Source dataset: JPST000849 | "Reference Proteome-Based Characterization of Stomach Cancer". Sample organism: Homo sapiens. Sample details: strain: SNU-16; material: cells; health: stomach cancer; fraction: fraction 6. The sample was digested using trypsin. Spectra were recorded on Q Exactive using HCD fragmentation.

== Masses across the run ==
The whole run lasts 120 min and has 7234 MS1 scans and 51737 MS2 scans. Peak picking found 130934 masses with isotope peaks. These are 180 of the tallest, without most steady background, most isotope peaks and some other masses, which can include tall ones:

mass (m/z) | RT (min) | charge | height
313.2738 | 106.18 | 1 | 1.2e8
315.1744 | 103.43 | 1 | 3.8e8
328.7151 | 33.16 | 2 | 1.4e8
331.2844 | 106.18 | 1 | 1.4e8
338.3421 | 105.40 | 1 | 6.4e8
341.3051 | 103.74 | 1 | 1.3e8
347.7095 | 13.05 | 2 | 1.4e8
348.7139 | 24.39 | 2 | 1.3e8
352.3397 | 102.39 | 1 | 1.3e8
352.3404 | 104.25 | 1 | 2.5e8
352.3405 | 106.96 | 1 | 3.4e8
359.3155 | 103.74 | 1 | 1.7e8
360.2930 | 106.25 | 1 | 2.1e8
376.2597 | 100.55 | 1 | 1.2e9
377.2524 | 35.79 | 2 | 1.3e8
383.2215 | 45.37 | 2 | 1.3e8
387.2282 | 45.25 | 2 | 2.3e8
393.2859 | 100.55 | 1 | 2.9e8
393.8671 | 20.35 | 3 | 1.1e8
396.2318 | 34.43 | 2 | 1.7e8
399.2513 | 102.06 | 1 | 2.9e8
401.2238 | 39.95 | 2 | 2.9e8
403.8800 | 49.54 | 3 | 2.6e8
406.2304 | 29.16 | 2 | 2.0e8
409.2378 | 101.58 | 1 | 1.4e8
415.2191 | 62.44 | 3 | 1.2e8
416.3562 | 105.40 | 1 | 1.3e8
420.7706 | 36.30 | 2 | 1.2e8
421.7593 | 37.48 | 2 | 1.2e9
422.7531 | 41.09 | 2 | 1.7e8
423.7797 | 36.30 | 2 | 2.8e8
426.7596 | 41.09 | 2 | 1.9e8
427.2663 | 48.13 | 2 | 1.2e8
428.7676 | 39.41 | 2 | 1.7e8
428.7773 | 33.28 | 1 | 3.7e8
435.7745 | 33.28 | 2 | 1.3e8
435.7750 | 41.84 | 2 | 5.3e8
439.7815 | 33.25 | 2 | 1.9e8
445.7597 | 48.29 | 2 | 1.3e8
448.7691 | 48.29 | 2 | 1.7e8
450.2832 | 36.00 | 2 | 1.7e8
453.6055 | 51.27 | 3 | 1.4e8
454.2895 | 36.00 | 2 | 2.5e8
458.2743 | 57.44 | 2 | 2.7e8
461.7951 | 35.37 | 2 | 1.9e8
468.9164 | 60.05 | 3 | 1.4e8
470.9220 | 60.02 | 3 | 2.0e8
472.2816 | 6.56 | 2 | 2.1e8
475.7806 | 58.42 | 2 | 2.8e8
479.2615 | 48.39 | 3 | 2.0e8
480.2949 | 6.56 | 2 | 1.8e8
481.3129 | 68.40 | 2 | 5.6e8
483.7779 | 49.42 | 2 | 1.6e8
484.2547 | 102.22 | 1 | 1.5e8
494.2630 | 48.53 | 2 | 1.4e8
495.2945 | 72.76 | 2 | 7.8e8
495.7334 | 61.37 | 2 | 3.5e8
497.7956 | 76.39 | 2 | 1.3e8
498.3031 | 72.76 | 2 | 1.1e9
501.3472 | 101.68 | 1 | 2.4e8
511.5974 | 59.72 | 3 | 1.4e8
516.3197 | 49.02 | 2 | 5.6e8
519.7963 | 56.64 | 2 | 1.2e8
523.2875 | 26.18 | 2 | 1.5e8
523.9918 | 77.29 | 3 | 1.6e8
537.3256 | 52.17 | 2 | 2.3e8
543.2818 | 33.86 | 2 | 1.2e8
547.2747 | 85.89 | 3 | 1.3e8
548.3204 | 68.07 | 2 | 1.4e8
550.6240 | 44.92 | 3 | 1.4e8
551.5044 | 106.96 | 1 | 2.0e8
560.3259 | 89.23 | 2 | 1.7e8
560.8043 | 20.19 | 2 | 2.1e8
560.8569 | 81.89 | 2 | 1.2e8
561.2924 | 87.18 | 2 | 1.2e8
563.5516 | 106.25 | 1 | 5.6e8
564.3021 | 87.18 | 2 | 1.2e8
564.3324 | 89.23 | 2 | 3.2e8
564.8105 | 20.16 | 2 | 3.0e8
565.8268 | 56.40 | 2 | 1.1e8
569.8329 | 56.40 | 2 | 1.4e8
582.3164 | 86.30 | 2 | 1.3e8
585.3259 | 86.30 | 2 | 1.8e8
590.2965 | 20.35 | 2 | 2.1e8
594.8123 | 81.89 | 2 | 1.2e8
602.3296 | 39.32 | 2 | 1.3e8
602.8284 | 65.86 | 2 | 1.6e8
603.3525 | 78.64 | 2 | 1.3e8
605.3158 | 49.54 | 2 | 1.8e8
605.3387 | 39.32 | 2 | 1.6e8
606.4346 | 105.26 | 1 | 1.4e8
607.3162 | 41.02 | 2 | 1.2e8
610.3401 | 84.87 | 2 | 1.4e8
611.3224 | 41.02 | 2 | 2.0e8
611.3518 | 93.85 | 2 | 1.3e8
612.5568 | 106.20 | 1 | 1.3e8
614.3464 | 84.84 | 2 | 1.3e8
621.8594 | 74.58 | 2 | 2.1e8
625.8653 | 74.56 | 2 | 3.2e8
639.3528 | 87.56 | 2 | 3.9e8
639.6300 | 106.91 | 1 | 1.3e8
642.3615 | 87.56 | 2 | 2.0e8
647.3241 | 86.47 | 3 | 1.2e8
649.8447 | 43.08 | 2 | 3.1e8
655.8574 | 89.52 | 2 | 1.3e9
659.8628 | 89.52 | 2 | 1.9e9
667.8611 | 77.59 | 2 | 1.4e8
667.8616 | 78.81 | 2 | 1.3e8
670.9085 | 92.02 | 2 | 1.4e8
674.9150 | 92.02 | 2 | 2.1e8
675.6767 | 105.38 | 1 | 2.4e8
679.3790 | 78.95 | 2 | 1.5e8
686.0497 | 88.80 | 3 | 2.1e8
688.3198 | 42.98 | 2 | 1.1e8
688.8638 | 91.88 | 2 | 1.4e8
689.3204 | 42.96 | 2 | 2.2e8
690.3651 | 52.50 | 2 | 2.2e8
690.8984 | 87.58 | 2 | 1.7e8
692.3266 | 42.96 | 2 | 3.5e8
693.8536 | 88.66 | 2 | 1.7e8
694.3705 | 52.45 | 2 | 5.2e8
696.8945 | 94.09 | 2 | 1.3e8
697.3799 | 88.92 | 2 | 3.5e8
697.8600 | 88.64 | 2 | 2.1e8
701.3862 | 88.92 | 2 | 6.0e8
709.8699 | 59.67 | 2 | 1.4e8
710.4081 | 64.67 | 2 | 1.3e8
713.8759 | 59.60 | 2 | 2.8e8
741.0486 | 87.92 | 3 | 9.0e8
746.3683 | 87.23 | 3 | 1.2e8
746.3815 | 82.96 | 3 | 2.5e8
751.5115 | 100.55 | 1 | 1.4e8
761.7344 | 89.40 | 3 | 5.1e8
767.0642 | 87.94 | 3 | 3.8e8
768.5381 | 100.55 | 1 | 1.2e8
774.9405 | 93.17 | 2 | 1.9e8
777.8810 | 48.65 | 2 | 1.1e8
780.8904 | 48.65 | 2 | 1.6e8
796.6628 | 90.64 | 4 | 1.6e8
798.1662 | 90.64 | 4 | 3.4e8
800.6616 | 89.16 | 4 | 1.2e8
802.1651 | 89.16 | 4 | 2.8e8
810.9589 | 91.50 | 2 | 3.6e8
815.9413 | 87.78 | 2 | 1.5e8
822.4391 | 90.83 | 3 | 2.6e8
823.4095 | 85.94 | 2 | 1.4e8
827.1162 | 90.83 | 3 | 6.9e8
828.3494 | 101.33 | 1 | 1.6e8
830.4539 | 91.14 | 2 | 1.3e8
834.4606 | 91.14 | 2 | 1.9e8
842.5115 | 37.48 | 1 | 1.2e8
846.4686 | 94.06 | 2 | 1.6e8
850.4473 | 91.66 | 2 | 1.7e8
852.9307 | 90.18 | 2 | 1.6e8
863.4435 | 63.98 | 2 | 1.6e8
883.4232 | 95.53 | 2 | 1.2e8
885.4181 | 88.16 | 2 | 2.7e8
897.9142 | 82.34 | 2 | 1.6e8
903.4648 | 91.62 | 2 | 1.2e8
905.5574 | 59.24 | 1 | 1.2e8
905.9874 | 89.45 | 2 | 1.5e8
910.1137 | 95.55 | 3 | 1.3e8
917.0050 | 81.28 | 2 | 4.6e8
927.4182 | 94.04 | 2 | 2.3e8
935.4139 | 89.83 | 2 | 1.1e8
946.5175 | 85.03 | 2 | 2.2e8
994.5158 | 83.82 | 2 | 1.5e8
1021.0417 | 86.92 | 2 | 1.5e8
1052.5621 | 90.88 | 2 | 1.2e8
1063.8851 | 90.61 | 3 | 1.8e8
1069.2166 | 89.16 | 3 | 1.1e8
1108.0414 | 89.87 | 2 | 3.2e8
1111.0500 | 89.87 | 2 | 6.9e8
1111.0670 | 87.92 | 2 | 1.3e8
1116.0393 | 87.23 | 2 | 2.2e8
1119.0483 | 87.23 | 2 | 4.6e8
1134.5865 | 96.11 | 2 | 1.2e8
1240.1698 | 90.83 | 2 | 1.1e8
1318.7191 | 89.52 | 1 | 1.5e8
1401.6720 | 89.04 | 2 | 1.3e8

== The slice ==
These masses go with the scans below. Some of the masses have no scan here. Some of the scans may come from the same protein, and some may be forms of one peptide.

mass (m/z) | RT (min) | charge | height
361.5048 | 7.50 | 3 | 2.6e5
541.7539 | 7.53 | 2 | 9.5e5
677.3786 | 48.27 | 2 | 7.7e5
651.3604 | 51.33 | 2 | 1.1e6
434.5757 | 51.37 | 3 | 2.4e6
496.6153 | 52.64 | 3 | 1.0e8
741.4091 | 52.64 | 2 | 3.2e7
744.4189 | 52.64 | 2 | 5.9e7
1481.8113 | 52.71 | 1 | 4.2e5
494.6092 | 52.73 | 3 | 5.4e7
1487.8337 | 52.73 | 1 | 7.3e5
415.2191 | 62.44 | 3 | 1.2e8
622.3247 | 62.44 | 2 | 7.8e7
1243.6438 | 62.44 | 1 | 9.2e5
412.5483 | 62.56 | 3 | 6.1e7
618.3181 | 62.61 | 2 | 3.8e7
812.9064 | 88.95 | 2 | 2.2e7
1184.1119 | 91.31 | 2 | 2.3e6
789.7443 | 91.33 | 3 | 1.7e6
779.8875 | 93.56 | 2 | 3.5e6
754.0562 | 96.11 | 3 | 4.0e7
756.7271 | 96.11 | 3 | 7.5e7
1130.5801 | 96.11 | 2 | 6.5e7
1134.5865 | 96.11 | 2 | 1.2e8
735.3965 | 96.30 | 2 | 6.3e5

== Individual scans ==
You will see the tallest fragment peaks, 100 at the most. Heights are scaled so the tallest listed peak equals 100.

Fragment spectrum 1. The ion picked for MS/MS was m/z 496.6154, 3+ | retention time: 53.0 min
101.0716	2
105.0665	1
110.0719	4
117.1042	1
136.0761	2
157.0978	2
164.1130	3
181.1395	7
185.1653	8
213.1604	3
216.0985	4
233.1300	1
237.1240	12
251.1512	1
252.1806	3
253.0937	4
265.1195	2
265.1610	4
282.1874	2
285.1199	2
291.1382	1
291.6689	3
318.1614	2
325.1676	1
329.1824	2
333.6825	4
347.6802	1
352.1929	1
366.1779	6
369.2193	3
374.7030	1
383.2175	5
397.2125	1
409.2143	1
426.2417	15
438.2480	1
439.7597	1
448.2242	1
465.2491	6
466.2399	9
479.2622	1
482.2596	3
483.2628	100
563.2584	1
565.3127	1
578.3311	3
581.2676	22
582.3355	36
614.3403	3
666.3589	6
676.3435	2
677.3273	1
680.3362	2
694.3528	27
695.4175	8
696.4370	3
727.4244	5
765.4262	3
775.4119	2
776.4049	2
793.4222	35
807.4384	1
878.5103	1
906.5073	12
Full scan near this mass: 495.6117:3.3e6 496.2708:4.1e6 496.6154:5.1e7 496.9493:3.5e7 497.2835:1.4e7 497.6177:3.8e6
Annotated peaks:
181.1395 → y1
282.1874 → y2
369.2193 → y3
426.2417 → y4
483.2628 → y5
582.3355 → y6
291.6689 → y6^2
695.4175 → y7
216.0985 → b2
329.1824 → b3
466.2399 → b4
581.2676 → b5
291.1382 → b5^2
694.3528 → b6
347.6802 → b6^2
793.4222 → b7
397.2125 → b7^2
906.5073 → b8
164.1130 → y1-17
265.1610 → y2-17
352.1929 → y3-17
409.2143 → y4-17
465.2491 → y5-18
233.1300 → y5-18^2
563.2584 → b5-18
676.3435 → b6-18
677.3273 → b6-17
775.4119 → b7-18
438.2480 → a4
666.3589 → a6
765.4262 → a7
878.5103 → a8
157.0978 → internal VG
185.1653 → internal IV-28
213.1604 → internal IV
251.1512 → internal IH
253.0937 → internal HD
366.1779 → internal IHD
479.2622 → internal IHDI
101.0716 → imm Q
110.0719 → imm H
Proposed peptide: SQIHDIVLVGGSTR[Label:13C(6)] - 99%

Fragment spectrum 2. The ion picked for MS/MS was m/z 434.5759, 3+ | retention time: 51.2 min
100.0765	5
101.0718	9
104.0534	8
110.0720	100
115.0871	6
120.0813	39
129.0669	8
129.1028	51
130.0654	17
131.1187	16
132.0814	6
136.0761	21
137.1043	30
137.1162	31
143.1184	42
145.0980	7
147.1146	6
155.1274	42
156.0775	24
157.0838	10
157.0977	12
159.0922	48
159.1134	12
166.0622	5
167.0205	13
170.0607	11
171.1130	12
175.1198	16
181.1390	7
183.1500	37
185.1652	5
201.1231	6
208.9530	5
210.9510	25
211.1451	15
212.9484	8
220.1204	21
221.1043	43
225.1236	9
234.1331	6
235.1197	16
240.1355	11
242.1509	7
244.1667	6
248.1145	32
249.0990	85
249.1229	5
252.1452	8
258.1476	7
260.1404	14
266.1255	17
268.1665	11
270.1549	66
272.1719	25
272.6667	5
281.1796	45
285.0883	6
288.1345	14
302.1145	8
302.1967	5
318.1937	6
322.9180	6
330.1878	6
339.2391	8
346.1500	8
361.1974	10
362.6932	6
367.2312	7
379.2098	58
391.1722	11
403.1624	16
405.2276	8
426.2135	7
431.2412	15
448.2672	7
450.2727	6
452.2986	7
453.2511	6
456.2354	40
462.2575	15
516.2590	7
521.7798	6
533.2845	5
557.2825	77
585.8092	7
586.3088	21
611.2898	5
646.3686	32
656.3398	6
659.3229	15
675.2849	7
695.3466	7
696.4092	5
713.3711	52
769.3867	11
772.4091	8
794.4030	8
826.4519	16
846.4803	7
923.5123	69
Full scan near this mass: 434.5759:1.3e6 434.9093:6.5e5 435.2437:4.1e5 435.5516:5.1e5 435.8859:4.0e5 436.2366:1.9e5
Annotated peaks:
155.1274 → y1
270.1549 → y2
456.2354 → y3
557.2825 → y4
713.3711 → y6
826.4519 → y7
923.5123 → y8
462.2575 → y8^2
242.1509 → b2
379.2098 → b3
646.3686 → b6
846.4803 → b8
137.1162 → y1-18
252.1452 → y2-18
453.2511 → y8-18^2
521.7798 → y9-18^2
585.8092 → y10-18^2
586.3088 → y10-17^2
225.1236 → b2-17
361.1974 → b3-18
240.1355 → internal GVT-18
258.1476 → internal GVT
268.1665 → internal PLG
403.1624 → internal TWD
405.2276 → internal HPLG
101.0718 → imm Q
110.0720 → imm H
159.0922 → imm W
Proposed peptide: LQHPLGVTWDK[Label:13C(6)15N(2)] - 99%

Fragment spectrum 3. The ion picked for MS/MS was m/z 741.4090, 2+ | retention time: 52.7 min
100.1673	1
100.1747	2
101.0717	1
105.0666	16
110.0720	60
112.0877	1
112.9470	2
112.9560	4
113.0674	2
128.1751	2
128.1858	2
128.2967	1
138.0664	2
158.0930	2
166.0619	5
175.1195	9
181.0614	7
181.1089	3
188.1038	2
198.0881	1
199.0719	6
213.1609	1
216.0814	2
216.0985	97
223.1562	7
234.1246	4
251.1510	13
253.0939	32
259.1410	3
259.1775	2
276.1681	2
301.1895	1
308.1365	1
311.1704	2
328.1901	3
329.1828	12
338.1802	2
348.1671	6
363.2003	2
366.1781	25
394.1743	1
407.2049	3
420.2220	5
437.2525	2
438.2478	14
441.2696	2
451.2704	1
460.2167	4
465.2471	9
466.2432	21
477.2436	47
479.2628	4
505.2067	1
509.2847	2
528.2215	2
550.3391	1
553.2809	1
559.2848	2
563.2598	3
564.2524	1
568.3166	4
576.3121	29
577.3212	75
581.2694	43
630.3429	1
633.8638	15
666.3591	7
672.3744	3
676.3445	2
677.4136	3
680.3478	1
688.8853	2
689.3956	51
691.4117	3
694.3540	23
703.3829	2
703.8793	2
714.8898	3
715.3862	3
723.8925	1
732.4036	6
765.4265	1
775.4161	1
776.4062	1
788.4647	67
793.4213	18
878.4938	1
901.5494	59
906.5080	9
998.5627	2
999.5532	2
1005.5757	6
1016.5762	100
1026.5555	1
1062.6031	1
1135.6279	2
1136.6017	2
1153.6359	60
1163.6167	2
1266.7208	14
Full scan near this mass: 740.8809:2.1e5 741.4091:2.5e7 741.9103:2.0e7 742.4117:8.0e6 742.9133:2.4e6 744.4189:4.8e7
Against scan 1, this peptide measures about 6.02 Da lighter. Shared peaks include scan 1's b2, b3, b4, b5, b6, b7 and b8. Moved by the same mass: scan 1's y1 to 175.1195, y2 to 276.1681, y3 to 363.2003, y4 to 420.2220, y5 to 477.2436.
Annotated peaks:
175.1195 → y1
276.1681 → y2
363.2003 → y3
420.2220 → y4
477.2436 → y5
576.3121 → y6
689.3956 → y7
788.4647 → y8
901.5494 → y9
1016.5762 → y10
1153.6359 → y11
577.3212 → y11^2
1266.7208 → y12
633.8638 → y12^2
216.0985 → b2
329.1828 → b3
466.2432 → b4
581.2694 → b5
694.3540 → b6
793.4213 → b7
906.5080 → b8
1005.5757 → b9
1062.6031 → b10
158.0930 → y1-17
259.1410 → y2-17
460.2167 → y5-17
559.2848 → y6-17
672.3744 → y7-17
998.5627 → y10-18
999.5532 → y10-17
1135.6279 → y11-18
1136.6017 → y11-17
568.3166 → y11-18^2
688.8853 → y13-18^2
198.0881 → b2-18
199.0719 → b2-17
311.1704 → b3-18
563.2598 → b5-18
676.3445 → b6-18
775.4161 → b7-18
188.1038 → a2
301.1895 → a3
438.2478 → a4
666.3591 → a6
765.4265 → a7
732.4036 → precursor-18^2
213.1609 → internal IV
223.1562 → internal IH-28
251.1510 → internal IH
253.0939 → internal HD
328.1901 → internal DIV
366.1781 → internal IHD
441.2696 → internal DIVL
465.2471 → internal HDIV
479.2628 → internal IHDI
101.0717 → imm Q
110.0720 → imm H
112.0877 → imm R-17
Proposed peptide: SQIHDIVLVGGSTR - 99%

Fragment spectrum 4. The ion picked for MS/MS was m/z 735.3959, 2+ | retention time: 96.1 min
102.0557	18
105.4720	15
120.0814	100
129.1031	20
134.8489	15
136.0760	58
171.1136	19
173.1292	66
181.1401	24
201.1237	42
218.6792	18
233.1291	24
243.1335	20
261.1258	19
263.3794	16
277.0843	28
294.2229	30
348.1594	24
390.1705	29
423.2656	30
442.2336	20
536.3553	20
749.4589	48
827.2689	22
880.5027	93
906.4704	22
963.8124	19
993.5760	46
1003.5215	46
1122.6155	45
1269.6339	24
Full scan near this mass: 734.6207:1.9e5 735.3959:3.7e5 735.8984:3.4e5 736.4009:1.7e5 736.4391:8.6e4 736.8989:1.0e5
Annotated peaks:
181.1401 → y1
294.2229 → y2
423.2656 → y3
536.3553 → y4
749.4589 → y6
880.5027 → y7
993.5760 → y8
1122.6155 → y9
201.1237 → b2
348.1594 → b3
173.1292 → a2
243.1335 → internal EL
261.1258 → internal IM[Oxidation]
277.0843 → internal M[Oxidation]E
390.1705 → internal IM[Oxidation]E
102.0557 → imm E
Proposed peptide: SIM[Oxidation]ELMNVLELR[Label:13C(6)] - 99%

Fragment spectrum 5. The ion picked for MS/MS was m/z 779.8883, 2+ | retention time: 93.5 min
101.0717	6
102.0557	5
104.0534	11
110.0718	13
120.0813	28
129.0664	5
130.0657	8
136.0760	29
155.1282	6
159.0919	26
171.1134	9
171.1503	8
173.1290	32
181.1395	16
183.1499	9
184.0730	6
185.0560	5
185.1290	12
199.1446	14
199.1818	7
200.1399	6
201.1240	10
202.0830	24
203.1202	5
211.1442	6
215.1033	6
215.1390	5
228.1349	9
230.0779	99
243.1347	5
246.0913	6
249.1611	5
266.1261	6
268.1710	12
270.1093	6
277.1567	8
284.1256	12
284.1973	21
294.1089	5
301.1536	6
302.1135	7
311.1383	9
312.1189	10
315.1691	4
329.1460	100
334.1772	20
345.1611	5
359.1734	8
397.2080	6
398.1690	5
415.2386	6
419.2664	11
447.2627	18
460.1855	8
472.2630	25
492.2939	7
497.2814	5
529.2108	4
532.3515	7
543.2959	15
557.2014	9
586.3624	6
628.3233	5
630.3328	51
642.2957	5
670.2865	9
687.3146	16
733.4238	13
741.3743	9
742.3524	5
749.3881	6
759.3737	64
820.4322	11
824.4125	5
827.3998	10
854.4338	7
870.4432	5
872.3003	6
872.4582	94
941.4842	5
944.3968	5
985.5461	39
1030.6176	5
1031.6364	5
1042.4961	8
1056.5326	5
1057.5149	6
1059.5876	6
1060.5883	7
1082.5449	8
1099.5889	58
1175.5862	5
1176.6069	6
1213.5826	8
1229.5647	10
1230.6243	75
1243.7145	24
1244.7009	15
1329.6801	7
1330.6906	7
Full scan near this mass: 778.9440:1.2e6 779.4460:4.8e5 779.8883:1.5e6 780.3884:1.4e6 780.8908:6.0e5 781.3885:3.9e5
Annotated peaks:
181.1395 → y1
268.1710 → y2
415.2386 → y3
472.2630 → y4
543.2959 → y5
630.3328 → y6
759.3737 → y7
872.4582 → y8
985.5461 → y9
1099.5889 → y10
1230.6243 → y11
1329.6801 → y12
230.0779 → b2
329.1460 → b3
460.1855 → b4
687.3146 → b6
741.3743 → y7-18
742.3524 → y7-17
1082.5449 → y10-17
1213.5826 → y11-17
311.1383 → b3-18
312.1189 → b3-17
557.2014 → b5-17
670.2865 → b6-17
202.0830 → a2
301.1536 → a3
101.0717 → internal AG-28
129.0664 → internal AG
200.1399 → internal NL-28
215.1033 → internal DV
215.1390 → internal LE-28
228.1349 → internal NL
243.1347 → internal LE
246.0913 → internal MN
345.1611 → internal VMN
359.1734 → internal MNL
102.0557 → imm E
104.0534 → imm M
120.0813 → imm F
1330.6906 → y12 iso1
Proposed peptide: NDVMNLLESAGFSR[Label:13C(6)] - 99%

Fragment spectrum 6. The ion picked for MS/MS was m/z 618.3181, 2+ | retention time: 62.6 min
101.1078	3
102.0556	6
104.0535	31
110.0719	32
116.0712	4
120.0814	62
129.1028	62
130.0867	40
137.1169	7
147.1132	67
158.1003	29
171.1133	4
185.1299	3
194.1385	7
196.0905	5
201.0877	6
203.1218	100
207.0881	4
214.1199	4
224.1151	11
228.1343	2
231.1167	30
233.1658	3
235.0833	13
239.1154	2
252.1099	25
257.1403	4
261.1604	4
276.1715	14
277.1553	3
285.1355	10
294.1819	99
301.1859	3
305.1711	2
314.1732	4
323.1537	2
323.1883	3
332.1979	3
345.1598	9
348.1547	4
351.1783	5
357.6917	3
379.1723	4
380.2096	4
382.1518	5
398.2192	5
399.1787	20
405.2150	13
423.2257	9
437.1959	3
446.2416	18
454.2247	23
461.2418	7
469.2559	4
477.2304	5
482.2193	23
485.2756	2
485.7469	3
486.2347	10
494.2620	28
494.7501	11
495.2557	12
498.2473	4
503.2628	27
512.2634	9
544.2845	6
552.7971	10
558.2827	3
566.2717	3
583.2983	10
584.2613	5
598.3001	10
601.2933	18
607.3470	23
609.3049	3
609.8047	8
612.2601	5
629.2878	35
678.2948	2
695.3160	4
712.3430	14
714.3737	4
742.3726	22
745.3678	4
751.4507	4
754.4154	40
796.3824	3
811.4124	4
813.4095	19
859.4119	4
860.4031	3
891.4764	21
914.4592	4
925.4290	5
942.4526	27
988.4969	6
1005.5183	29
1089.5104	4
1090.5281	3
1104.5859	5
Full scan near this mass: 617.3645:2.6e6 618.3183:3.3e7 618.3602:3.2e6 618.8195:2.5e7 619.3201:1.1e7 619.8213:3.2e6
Annotated peaks:
147.1132 → y1
294.1819 → y2
423.2257 → y3
494.2620 → y4
607.3470 → y5
754.4154 → y6
891.4764 → y7
446.2416 → y7^2
1005.5183 → y8
503.2628 → y8^2
1104.5859 → y9
552.7971 → y9^2
231.1167 → b2
345.1598 → b3
482.2193 → b4
629.2878 → b5
742.3726 → b6
813.4095 → b7
942.4526 → b8
129.1028 → y1-18
130.0867 → y1-17
276.1715 → y2-18
277.1553 → y2-17
405.2150 → y3-18
477.2304 → y4-17
988.4969 → y8-17
494.7501 → y8-17^2
544.2845 → y9-17^2
612.2601 → b5-17
796.3824 → b7-17
925.4290 → b8-17
203.1218 → a2
454.2247 → a4
601.2933 → a5
714.3737 → a6
914.4592 → a8
609.8047 → precursor-17^2
185.1299 → internal IA
201.0877 → internal AE
214.1199 → internal VN
224.1151 → internal NH-28
233.1658 → internal FI-28
252.1099 → internal NH
257.1403 → internal HF-28
261.1604 → internal FI
285.1355 → internal HF
314.1732 → internal IAE
332.1979 → internal FIA
348.1547 → internal AEF
351.1783 → internal VNH
398.2192 → internal HFI
399.1787 → internal NHF
461.2418 → internal FIAE
469.2559 → internal HFIA
498.2473 → internal VNHF
512.2634 → internal NHFI
101.1078 → imm K
102.0556 → imm E
104.0535 → imm M
110.0719 → imm H
120.0814 → imm F
495.2557 → y8-17^2 iso1
Proposed peptide: MVNHFIAEFK - 99%

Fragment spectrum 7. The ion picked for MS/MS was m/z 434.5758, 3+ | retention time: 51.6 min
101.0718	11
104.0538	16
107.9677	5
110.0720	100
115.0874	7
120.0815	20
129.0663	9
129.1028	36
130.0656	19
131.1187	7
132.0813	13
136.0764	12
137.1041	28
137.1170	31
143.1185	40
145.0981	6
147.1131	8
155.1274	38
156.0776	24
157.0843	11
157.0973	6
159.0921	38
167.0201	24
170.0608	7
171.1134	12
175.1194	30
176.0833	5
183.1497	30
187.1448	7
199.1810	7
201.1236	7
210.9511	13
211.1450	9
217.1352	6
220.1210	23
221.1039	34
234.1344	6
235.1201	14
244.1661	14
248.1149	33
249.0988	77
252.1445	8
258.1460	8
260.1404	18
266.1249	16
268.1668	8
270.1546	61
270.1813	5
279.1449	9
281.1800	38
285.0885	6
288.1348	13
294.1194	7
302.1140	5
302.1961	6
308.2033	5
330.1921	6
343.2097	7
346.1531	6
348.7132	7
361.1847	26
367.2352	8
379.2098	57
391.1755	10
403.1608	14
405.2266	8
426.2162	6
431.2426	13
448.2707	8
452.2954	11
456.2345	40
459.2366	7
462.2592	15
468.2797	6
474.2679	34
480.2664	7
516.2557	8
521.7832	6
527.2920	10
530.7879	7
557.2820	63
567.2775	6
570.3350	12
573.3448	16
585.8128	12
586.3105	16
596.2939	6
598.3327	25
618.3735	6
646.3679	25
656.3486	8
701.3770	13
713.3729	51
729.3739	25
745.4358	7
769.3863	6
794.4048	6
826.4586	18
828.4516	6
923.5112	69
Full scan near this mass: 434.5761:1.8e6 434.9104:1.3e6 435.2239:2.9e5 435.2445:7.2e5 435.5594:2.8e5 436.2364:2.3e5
Same precursor as scan 2 and at about the same time. Shared peaks include scan 2's y1, y2, y3, y4, y6, y7, y8 and y8^2.
Annotated peaks:
155.1274 → y1
270.1546 → y2
456.2345 → y3
557.2820 → y4
279.1449 → y4^2
656.3486 → y5
713.3729 → y6
826.4586 → y7
923.5112 → y8
462.2592 → y8^2
530.7879 → y9^2
379.2098 → b3
646.3679 → b6
745.4358 → b7
137.1170 → y1-18
252.1445 → y2-18
521.7832 → y9-18^2
585.8128 → y10-18^2
586.3105 → y10-17^2
459.2366 → b4-17
618.3735 → a6
258.1460 → internal GVT
268.1668 → internal PLG
270.1813 → internal LGV
367.2352 → internal PLGV
403.1608 → internal TWD
405.2266 → internal HPLG
468.2797 → internal PLGVT
101.0718 → imm Q
110.0720 → imm H
159.0921 → imm W
Proposed peptide: LQHPLGVTWDK[Label:13C(6)15N(2)] - 99%

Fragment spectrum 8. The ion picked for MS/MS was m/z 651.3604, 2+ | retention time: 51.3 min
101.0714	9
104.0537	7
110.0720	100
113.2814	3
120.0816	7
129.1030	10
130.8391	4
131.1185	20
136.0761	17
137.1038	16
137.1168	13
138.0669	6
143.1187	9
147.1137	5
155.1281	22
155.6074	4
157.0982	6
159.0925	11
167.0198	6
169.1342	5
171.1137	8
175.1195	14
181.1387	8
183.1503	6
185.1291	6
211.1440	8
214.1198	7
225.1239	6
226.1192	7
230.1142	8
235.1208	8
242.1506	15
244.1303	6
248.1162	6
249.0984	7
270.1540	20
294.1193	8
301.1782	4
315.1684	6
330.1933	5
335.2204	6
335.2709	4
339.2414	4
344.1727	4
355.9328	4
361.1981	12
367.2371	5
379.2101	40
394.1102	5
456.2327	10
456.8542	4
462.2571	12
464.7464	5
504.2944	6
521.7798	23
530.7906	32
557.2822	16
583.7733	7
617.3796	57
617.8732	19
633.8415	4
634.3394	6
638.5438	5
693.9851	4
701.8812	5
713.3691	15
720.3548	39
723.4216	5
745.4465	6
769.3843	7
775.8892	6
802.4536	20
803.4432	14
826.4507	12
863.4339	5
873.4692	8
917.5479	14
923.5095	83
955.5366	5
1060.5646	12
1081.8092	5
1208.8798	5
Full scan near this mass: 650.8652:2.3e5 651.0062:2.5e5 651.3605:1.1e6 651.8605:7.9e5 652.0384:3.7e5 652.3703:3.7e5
Same neutral mass as scan 2, at another charge and at about the same time. The peaks in common include scan 2's y1, y2, y3, y4, y6, y7, y8 and y8^2.
Annotated peaks:
155.1281 → y1
270.1540 → y2
456.2327 → y3
557.2822 → y4
713.3691 → y6
826.4507 → y7
923.5095 → y8
462.2571 → y8^2
1060.5646 → y9
530.7906 → y9^2
242.1506 → b2
379.2101 → b3
745.4465 → b7
137.1168 → y1-18
521.7798 → y9-18^2
225.1239 → b2-17
361.1981 → b3-18
315.1684 → b6-17^2
129.1030 → internal GV-28
143.1187 → internal LG-28
157.0982 → internal GV
171.1137 → internal LG
183.1503 → internal PL-28
211.1440 → internal PL
235.1208 → internal HP
367.2371 → internal PLGV
101.0714 → imm Q
110.0720 → imm H
159.0925 → imm W
Proposed peptide: LQHPLGVTWDK[Label:13C(6)15N(2)] - 99%

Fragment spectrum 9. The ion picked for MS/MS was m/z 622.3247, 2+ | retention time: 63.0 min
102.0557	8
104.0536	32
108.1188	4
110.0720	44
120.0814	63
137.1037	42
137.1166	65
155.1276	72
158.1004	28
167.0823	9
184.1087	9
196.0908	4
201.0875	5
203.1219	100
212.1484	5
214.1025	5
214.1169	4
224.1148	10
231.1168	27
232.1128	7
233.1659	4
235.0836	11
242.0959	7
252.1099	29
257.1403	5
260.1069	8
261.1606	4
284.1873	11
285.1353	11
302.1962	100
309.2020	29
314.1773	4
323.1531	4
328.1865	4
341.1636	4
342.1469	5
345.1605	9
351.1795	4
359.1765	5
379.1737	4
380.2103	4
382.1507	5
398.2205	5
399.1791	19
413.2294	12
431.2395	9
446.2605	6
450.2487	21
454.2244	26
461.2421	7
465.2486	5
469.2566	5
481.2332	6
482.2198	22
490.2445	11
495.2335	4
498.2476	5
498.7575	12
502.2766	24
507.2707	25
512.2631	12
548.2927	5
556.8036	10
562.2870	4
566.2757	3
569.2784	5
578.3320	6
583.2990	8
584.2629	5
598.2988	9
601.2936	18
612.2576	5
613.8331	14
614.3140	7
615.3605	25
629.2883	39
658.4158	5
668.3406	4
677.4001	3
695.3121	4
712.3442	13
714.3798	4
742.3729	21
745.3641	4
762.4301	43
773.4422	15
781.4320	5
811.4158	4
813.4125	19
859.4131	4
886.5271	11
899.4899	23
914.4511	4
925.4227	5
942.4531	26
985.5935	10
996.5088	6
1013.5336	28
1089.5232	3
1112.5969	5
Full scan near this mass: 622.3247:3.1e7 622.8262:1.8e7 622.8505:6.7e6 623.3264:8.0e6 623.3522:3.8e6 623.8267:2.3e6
Relative to scan 6, this peptide measures about 8.01 Da heavier. The peaks in common include scan 6's b2, b3, b4, b5, b6, b7 and b8. Moved by the same mass: scan 6's y1 to 155.1276, y2 to 302.1962, y3 to 431.2395, y4 to 502.2766, y5 to 615.3605.
Annotated peaks:
155.1276 → y1
302.1962 → y2
431.2395 → y3
502.2766 → y4
615.3605 → y5
762.4301 → y6
899.4899 → y7
450.2487 → y7^2
1013.5336 → y8
507.2707 → y8^2
1112.5969 → y9
556.8036 → y9^2
231.1168 → b2
345.1605 → b3
482.2198 → b4
629.2883 → b5
742.3729 → b6
813.4125 → b7
942.4531 → b8
1089.5232 → b9
137.1166 → y1-18
284.1873 → y2-18
413.2294 → y3-18
996.5088 → y8-17
498.7575 → y8-17^2
548.2927 → y9-17^2
612.2576 → b5-17
925.4227 → b8-17
203.1219 → a2
454.2244 → a4
601.2936 → a5
714.3798 → a6
201.0875 → internal AE
224.1148 → internal NH-28
233.1659 → internal FI-28
252.1099 → internal NH
257.1403 → internal HF-28
261.1606 → internal FI
285.1353 → internal HF
351.1795 → internal VNH
398.2205 → internal HFI
399.1791 → internal NHF
461.2421 → internal FIAE
469.2566 → internal HFIA
498.2476 → internal VNHF
512.2631 → internal NHFI
102.0557 → imm E
104.0536 → imm M
110.0720 → imm H
120.0814 → imm F
Proposed peptide: MVNHFIAEFK[Label:13C(6)15N(2)] - 99%

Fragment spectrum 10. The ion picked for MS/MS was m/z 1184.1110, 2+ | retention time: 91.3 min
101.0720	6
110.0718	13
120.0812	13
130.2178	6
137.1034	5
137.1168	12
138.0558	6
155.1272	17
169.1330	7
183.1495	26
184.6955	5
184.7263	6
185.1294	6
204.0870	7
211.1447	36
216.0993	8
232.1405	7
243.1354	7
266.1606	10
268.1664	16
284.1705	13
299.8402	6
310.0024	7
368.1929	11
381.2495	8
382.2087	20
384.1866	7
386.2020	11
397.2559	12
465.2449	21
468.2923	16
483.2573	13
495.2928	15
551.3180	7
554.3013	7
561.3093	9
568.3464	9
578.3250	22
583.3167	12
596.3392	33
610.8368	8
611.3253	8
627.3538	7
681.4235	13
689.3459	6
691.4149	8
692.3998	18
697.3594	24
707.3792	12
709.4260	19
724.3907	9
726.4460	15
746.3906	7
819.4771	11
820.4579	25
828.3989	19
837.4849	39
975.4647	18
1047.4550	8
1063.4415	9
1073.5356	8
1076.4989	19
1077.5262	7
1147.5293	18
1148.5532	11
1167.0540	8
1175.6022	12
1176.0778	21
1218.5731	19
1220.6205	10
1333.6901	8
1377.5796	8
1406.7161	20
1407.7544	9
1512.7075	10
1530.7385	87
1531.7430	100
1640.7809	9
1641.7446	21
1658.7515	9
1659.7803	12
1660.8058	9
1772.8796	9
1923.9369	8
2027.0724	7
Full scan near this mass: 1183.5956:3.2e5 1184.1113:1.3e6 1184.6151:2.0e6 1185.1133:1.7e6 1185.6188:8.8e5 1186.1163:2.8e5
Annotated peaks:
155.1272 → y1
284.1705 → y2
397.2559 → y3
468.2923 → y4
583.3167 → y5
697.3594 → y6
828.3989 → y7
975.4647 → y8
1530.7385 → y14
211.1447 → b2
381.2495 → b4
495.2928 → b5
596.3392 → b6
709.4260 → b7
837.4849 → b8
137.1168 → y1-18
266.1606 → y2-18
1512.7075 → y14-18
1640.7809 → y15-18
1641.7446 → y15-17
578.3250 → b6-18
691.4149 → b7-18
692.3998 → b7-17
819.4771 → b8-18
820.4579 → b8-17
183.1495 → a2
568.3464 → a6
1175.6022 → precursor-17^2
185.1294 → internal AI
216.0993 → internal NT
243.1354 → internal IE
268.1664 → internal PIG
382.2087 → internal PIGN
384.1866 → internal PSQA
386.2020 → internal IGNT
483.2573 → internal PIGNT
101.0720 → imm Q
120.0812 → imm F
1531.7430 → y14 iso1
Proposed peptide: LPIGNTIQPSQAATFMNDAIEK[Label:13C(6)15N(2)] - 99%

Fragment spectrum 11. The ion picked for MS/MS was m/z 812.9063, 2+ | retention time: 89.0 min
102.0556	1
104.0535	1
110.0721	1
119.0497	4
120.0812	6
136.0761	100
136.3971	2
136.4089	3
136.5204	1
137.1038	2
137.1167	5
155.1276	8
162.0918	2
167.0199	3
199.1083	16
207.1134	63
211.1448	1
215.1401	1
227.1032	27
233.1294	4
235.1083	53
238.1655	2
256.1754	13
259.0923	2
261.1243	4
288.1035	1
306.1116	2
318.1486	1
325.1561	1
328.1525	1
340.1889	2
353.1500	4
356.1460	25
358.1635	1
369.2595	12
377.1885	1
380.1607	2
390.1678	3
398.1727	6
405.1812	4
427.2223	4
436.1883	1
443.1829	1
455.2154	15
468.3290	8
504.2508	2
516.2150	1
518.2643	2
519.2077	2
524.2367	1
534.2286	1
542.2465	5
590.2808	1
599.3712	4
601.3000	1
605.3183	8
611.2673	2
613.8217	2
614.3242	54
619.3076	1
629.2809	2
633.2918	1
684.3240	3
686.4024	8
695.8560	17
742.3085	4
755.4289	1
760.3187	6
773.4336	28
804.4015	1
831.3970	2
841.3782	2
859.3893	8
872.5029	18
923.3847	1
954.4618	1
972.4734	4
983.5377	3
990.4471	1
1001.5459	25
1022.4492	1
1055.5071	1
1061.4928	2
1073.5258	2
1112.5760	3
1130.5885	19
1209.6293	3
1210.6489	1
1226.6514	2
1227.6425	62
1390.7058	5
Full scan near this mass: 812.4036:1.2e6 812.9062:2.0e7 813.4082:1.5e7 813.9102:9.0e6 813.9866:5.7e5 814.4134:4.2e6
Annotated peaks:
155.1276 → y1
256.1754 → y2
369.2595 → y3
468.3290 → y4
599.3712 → y5
686.4024 → y6
773.4336 → y7
872.5029 → y8
1001.5459 → y9
1130.5885 → y10
1227.6425 → y11
614.3242 → y11^2
1390.7058 → y12
695.8560 → y12^2
235.1083 → b2
398.1727 → b3
137.1167 → y1-18
238.1655 → y2-18
755.4289 → y7-18
983.5377 → y9-18
1112.5760 → y10-18
1209.6293 → y11-18
605.3183 → y11-18^2
380.1607 → b3-18
207.1134 → a2
804.4015 → precursor-17^2
199.1083 → internal PE-28
215.1401 → internal LT
227.1032 → internal PE
233.1294 → internal YP-28
259.0923 → internal EE
261.1243 → internal YP
288.1035 → internal SSM-18
306.1116 → internal SSM
318.1486 → internal SMV
356.1460 → internal PEE
358.1635 → internal EEV
390.1678 → internal YPE
405.1812 → internal VSSM
455.2154 → internal PEEV
519.2077 → internal YPEE
542.2465 → internal PEEVS
629.2809 → internal PEEVSS
102.0556 → imm E
104.0535 → imm M
120.0812 → imm F
136.0761 → imm Y
Proposed peptide: SFYPEEVSSMVLTK[Label:13C(6)15N(2)] - 99%

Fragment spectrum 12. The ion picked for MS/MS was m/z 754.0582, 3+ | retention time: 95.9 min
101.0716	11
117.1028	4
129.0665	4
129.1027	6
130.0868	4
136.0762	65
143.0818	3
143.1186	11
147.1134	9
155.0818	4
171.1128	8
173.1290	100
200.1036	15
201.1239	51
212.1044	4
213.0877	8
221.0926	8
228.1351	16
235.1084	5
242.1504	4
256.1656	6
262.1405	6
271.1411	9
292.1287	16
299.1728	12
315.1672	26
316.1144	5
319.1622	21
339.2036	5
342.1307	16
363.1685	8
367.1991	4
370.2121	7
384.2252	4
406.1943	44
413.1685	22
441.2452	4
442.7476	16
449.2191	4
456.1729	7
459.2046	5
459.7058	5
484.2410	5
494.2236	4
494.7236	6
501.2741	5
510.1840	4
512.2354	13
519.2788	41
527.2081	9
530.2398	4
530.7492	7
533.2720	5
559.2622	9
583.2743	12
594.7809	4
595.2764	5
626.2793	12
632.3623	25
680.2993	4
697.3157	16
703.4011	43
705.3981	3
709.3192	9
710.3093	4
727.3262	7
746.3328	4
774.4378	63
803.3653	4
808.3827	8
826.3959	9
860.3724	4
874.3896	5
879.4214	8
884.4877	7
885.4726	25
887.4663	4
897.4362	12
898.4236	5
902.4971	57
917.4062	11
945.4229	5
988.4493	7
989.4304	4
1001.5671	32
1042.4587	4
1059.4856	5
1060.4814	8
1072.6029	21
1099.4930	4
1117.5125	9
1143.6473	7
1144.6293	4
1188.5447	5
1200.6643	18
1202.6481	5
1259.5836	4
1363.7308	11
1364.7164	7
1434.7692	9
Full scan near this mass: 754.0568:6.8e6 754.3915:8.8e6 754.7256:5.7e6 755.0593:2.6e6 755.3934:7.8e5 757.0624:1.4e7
Annotated peaks:
147.1134 → y1
262.1405 → y2
319.1622 → y3
406.1943 → y4
519.2788 → y5
632.3623 → y6
703.4011 → y7
774.4378 → y8
902.4971 → y9
1001.5671 → y10
1072.6029 → y11
1143.6473 → y12
1200.6643 → y13
1363.7308 → y14
1434.7692 → y15
201.1239 → b2
315.1672 → b3
727.3262 → b7
826.3959 → b8
897.4362 → b9
1117.5125 → b11
1259.5836 → b13
129.1027 → y1-18
130.0868 → y1-17
884.4877 → y9-18
885.4726 → y9-17
442.7476 → y9-18^2
709.3192 → b7-18
808.3827 → b8-18
879.4214 → b9-18
173.1290 → a2
129.0665 → internal GA
143.0818 → internal AA
143.1186 → internal AV-28
171.1128 → internal AV
200.1036 → internal QA
212.1044 → internal NP
213.0877 → internal PD
221.0926 → internal YG
228.1351 → internal IN
235.1084 → internal AY
242.1504 → internal AVA
256.1656 → internal AAI
271.1411 → internal QAA
292.1287 → internal AYG
299.1728 → internal AVQ
316.1144 → internal DEA
342.1307 → internal PDE
363.1685 → internal AYGA
370.2121 → internal AAVQ
384.2252 → internal QAAI
413.1685 → internal PDEA
456.1729 → internal NPDE
512.2354 → internal PDEAV
583.2743 → internal PDEAVA
101.0716 → imm Q
136.0762 → imm Y
Proposed peptide: SINPDEAVAYGAAVQAAILSGDK - 99%

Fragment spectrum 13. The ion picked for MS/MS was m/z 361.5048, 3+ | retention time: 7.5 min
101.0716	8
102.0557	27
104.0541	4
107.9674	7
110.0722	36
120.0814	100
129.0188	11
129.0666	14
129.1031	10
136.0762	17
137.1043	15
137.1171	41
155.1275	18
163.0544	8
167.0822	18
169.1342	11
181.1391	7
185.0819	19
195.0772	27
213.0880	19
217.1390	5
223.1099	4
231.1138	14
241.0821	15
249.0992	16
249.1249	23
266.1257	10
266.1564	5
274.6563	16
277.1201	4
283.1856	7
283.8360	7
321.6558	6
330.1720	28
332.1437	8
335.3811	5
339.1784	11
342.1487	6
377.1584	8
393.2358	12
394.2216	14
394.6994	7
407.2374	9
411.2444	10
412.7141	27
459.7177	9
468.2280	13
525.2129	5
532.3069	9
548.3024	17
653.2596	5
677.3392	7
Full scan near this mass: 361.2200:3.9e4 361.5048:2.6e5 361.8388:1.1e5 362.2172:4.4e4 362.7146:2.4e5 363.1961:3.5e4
Annotated peaks:
155.1275 → y1
283.1856 → y2
411.2444 → y3
548.3024 → y4
274.6563 → y4^2
677.3392 → y5
339.1784 → y5^2
412.7141 → y6^2
137.1171 → y1-18
266.1564 → y2-17
393.2358 → y3-18
394.2216 → y3-17
330.1720 → y5-18^2
468.2280 → y7-18^2
241.0821 → b2-18
102.0557 → a1
249.1249 → internal EF-28
266.1257 → internal HQ
277.1201 → internal EF
101.0716 → imm Q
110.0722 → imm H
120.0814 → imm F
Proposed peptide: EEFEHQQK[Label:13C(6)15N(2)] - 99%

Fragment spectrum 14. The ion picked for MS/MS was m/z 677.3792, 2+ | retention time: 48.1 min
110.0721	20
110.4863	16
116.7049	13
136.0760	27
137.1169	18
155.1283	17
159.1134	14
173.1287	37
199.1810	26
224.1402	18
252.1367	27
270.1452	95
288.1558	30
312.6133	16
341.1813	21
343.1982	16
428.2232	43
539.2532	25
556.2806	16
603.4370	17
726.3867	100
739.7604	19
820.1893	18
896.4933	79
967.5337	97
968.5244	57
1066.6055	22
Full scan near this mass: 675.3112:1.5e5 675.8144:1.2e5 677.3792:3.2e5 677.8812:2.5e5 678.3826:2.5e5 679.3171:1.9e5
Annotated peaks:
155.1283 → y1
428.2232 → y4
556.2806 → y5
726.3867 → y7
896.4933 → y9
967.5337 → y10
1066.6055 → y11
288.1558 → b3
137.1169 → y1-18
539.2532 → y5-17
270.1452 → b3-18
159.1134 → a2
Proposed peptide: VSTVAGIGIQGTDK[Label:13C(6)15N(2)] - 99%

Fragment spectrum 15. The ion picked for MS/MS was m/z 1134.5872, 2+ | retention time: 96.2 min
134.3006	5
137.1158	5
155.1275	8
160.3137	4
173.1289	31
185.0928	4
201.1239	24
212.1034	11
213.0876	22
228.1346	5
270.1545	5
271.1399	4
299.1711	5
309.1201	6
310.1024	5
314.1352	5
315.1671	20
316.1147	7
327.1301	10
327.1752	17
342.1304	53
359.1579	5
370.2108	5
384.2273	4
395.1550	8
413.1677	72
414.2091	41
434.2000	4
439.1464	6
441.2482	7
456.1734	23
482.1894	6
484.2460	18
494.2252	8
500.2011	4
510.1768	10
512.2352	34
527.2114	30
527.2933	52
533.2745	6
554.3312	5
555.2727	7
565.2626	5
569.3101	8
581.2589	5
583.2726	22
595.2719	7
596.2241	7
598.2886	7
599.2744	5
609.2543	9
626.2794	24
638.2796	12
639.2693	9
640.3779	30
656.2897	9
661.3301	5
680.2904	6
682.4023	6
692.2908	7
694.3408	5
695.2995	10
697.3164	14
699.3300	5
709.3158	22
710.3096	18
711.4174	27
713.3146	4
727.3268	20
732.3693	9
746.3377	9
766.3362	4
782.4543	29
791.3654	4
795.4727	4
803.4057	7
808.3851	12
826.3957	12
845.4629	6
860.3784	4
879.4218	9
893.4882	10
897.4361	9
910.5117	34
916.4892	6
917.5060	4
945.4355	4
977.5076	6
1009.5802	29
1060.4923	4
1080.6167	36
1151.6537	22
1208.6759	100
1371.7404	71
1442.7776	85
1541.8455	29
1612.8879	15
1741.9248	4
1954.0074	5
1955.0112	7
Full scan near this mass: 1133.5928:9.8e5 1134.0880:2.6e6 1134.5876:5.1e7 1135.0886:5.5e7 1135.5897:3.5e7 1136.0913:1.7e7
Relative to scan 12, this peptide measures about 8.01 Da heavier. The peaks in common include scan 12's b2, b3, b7, b8 and b9. Moved by the same mass: that scan's y2 to 270.1545, y3 to 327.1752, y4 to 414.2091, y5 to 527.2933, y6 to 640.3779.
Annotated peaks:
155.1275 → y1
270.1545 → y2
327.1752 → y3
414.2091 → y4
527.2933 → y5
640.3779 → y6
711.4174 → y7
782.4543 → y8
910.5117 → y9
1009.5802 → y10
1080.6167 → y11
1151.6537 → y12
1208.6759 → y13
1371.7404 → y14
1442.7776 → y15
1541.8455 → y16
1612.8879 → y17
1741.9248 → y18
1954.0074 → y20
977.5076 → y20^2
201.1239 → b2
315.1671 → b3
656.2897 → b6
727.3268 → b7
826.3957 → b8
897.4361 → b9
1060.4923 → b10
137.1158 → y1-18
893.4882 → y9-17
638.2796 → b6-18
639.2693 → b6-17
709.3158 → b7-18
808.3851 → b8-18
879.4218 → b9-18
173.1289 → a2
699.3300 → a7
185.0928 → internal PD-28
212.1034 → internal NP
213.0876 → internal PD
228.1346 → internal IN
271.1399 → internal QAA
299.1711 → internal AVQ
316.1147 → internal DEA
327.1301 → internal NPD
342.1304 → internal PDE
370.2108 → internal AAVQ
384.2273 → internal QAAI
413.1677 → internal PDEA
456.1734 → internal NPDE
512.2352 → internal PDEAV
583.2726 → internal PDEAVA
1955.0112 → y20 iso1
Proposed peptide: SINPDEAVAYGAAVQAAILSGDK[Label:13C(6)15N(2)] - 99%

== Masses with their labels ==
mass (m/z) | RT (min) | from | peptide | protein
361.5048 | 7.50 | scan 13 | EEFEHQQK[Label:13C(6)15N(2)] | HSPA8
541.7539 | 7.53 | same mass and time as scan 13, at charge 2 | EEFEHQQK[Label:13C(6)15N(2)] | HSPA8
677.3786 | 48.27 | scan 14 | VSTVAGIGIQGTDK[Label:13C(6)15N(2)] | NHLRC2
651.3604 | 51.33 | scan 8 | LQHPLGVTWDK[Label:13C(6)15N(2)] | NHLRC2
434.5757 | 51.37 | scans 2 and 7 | LQHPLGVTWDK[Label:13C(6)15N(2)] | NHLRC2
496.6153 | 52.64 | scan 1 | SQIHDIVLVGGSTR[Label:13C(6)] | HSPA8
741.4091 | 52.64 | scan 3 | SQIHDIVLVGGSTR | HSPA8
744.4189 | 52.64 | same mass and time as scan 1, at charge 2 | SQIHDIVLVGGSTR[Label:13C(6)] | HSPA8
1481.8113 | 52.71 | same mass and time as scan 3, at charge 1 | SQIHDIVLVGGSTR | HSPA8
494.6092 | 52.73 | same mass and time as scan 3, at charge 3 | SQIHDIVLVGGSTR | HSPA8
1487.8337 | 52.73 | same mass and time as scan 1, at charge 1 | SQIHDIVLVGGSTR[Label:13C(6)] | HSPA8
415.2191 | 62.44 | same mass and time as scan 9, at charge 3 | MVNHFIAEFK[Label:13C(6)15N(2)] | HSPA8
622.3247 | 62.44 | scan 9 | MVNHFIAEFK[Label:13C(6)15N(2)] | HSPA8
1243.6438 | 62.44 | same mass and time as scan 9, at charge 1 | MVNHFIAEFK[Label:13C(6)15N(2)] | HSPA8
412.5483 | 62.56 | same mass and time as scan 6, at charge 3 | MVNHFIAEFK | HSPA8
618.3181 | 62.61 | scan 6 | MVNHFIAEFK | HSPA8
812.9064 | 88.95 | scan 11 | SFYPEEVSSMVLTK[Label:13C(6)15N(2)] | HSPA8
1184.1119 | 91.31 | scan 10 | LPIGNTIQPSQAATFMNDAIEK[Label:13C(6)15N(2)] | PRPF3
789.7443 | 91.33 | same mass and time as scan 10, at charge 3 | LPIGNTIQPSQAATFMNDAIEK[Label:13C(6)15N(2)] | PRPF3
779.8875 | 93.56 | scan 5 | NDVMNLLESAGFSR[Label:13C(6)] | SMC3
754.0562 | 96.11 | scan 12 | SINPDEAVAYGAAVQAAILSGDK | HSPA8
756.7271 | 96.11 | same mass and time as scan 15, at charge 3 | SINPDEAVAYGAAVQAAILSGDK[Label:13C(6)15N(2)] | HSPA8
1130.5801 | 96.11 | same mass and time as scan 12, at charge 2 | SINPDEAVAYGAAVQAAILSGDK | HSPA8
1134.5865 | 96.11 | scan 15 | SINPDEAVAYGAAVQAAILSGDK[Label:13C(6)15N(2)] | HSPA8
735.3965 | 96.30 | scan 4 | SIM[Oxidation]ELMNVLELR[Label:13C(6)] | SMC3

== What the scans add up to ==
- Scans 1, 3, 6, 9, 11, 12, 13 and 15: 5 peptides of Heat shock cognate 71 kDa protein (HSPA8, P11142). These scans cover residues 113-126, 237-246, 329-342, 362-384 and 590-597 of its 646 residues.
- Scans 2, 7, 8 and 14: 2 peptides of NHL repeat-containing protein 2 (NHLRC2, Q8NBF2). These scans cover residues 311-324 and 474-484 of its 726 residues.
- Scans 4 and 5: 2 peptides of Structural maintenance of chromosomes protein 3 (SMC3, Q9UQE7). These scans cover residues 119-132 and 1013-1024 of its 1217 residues.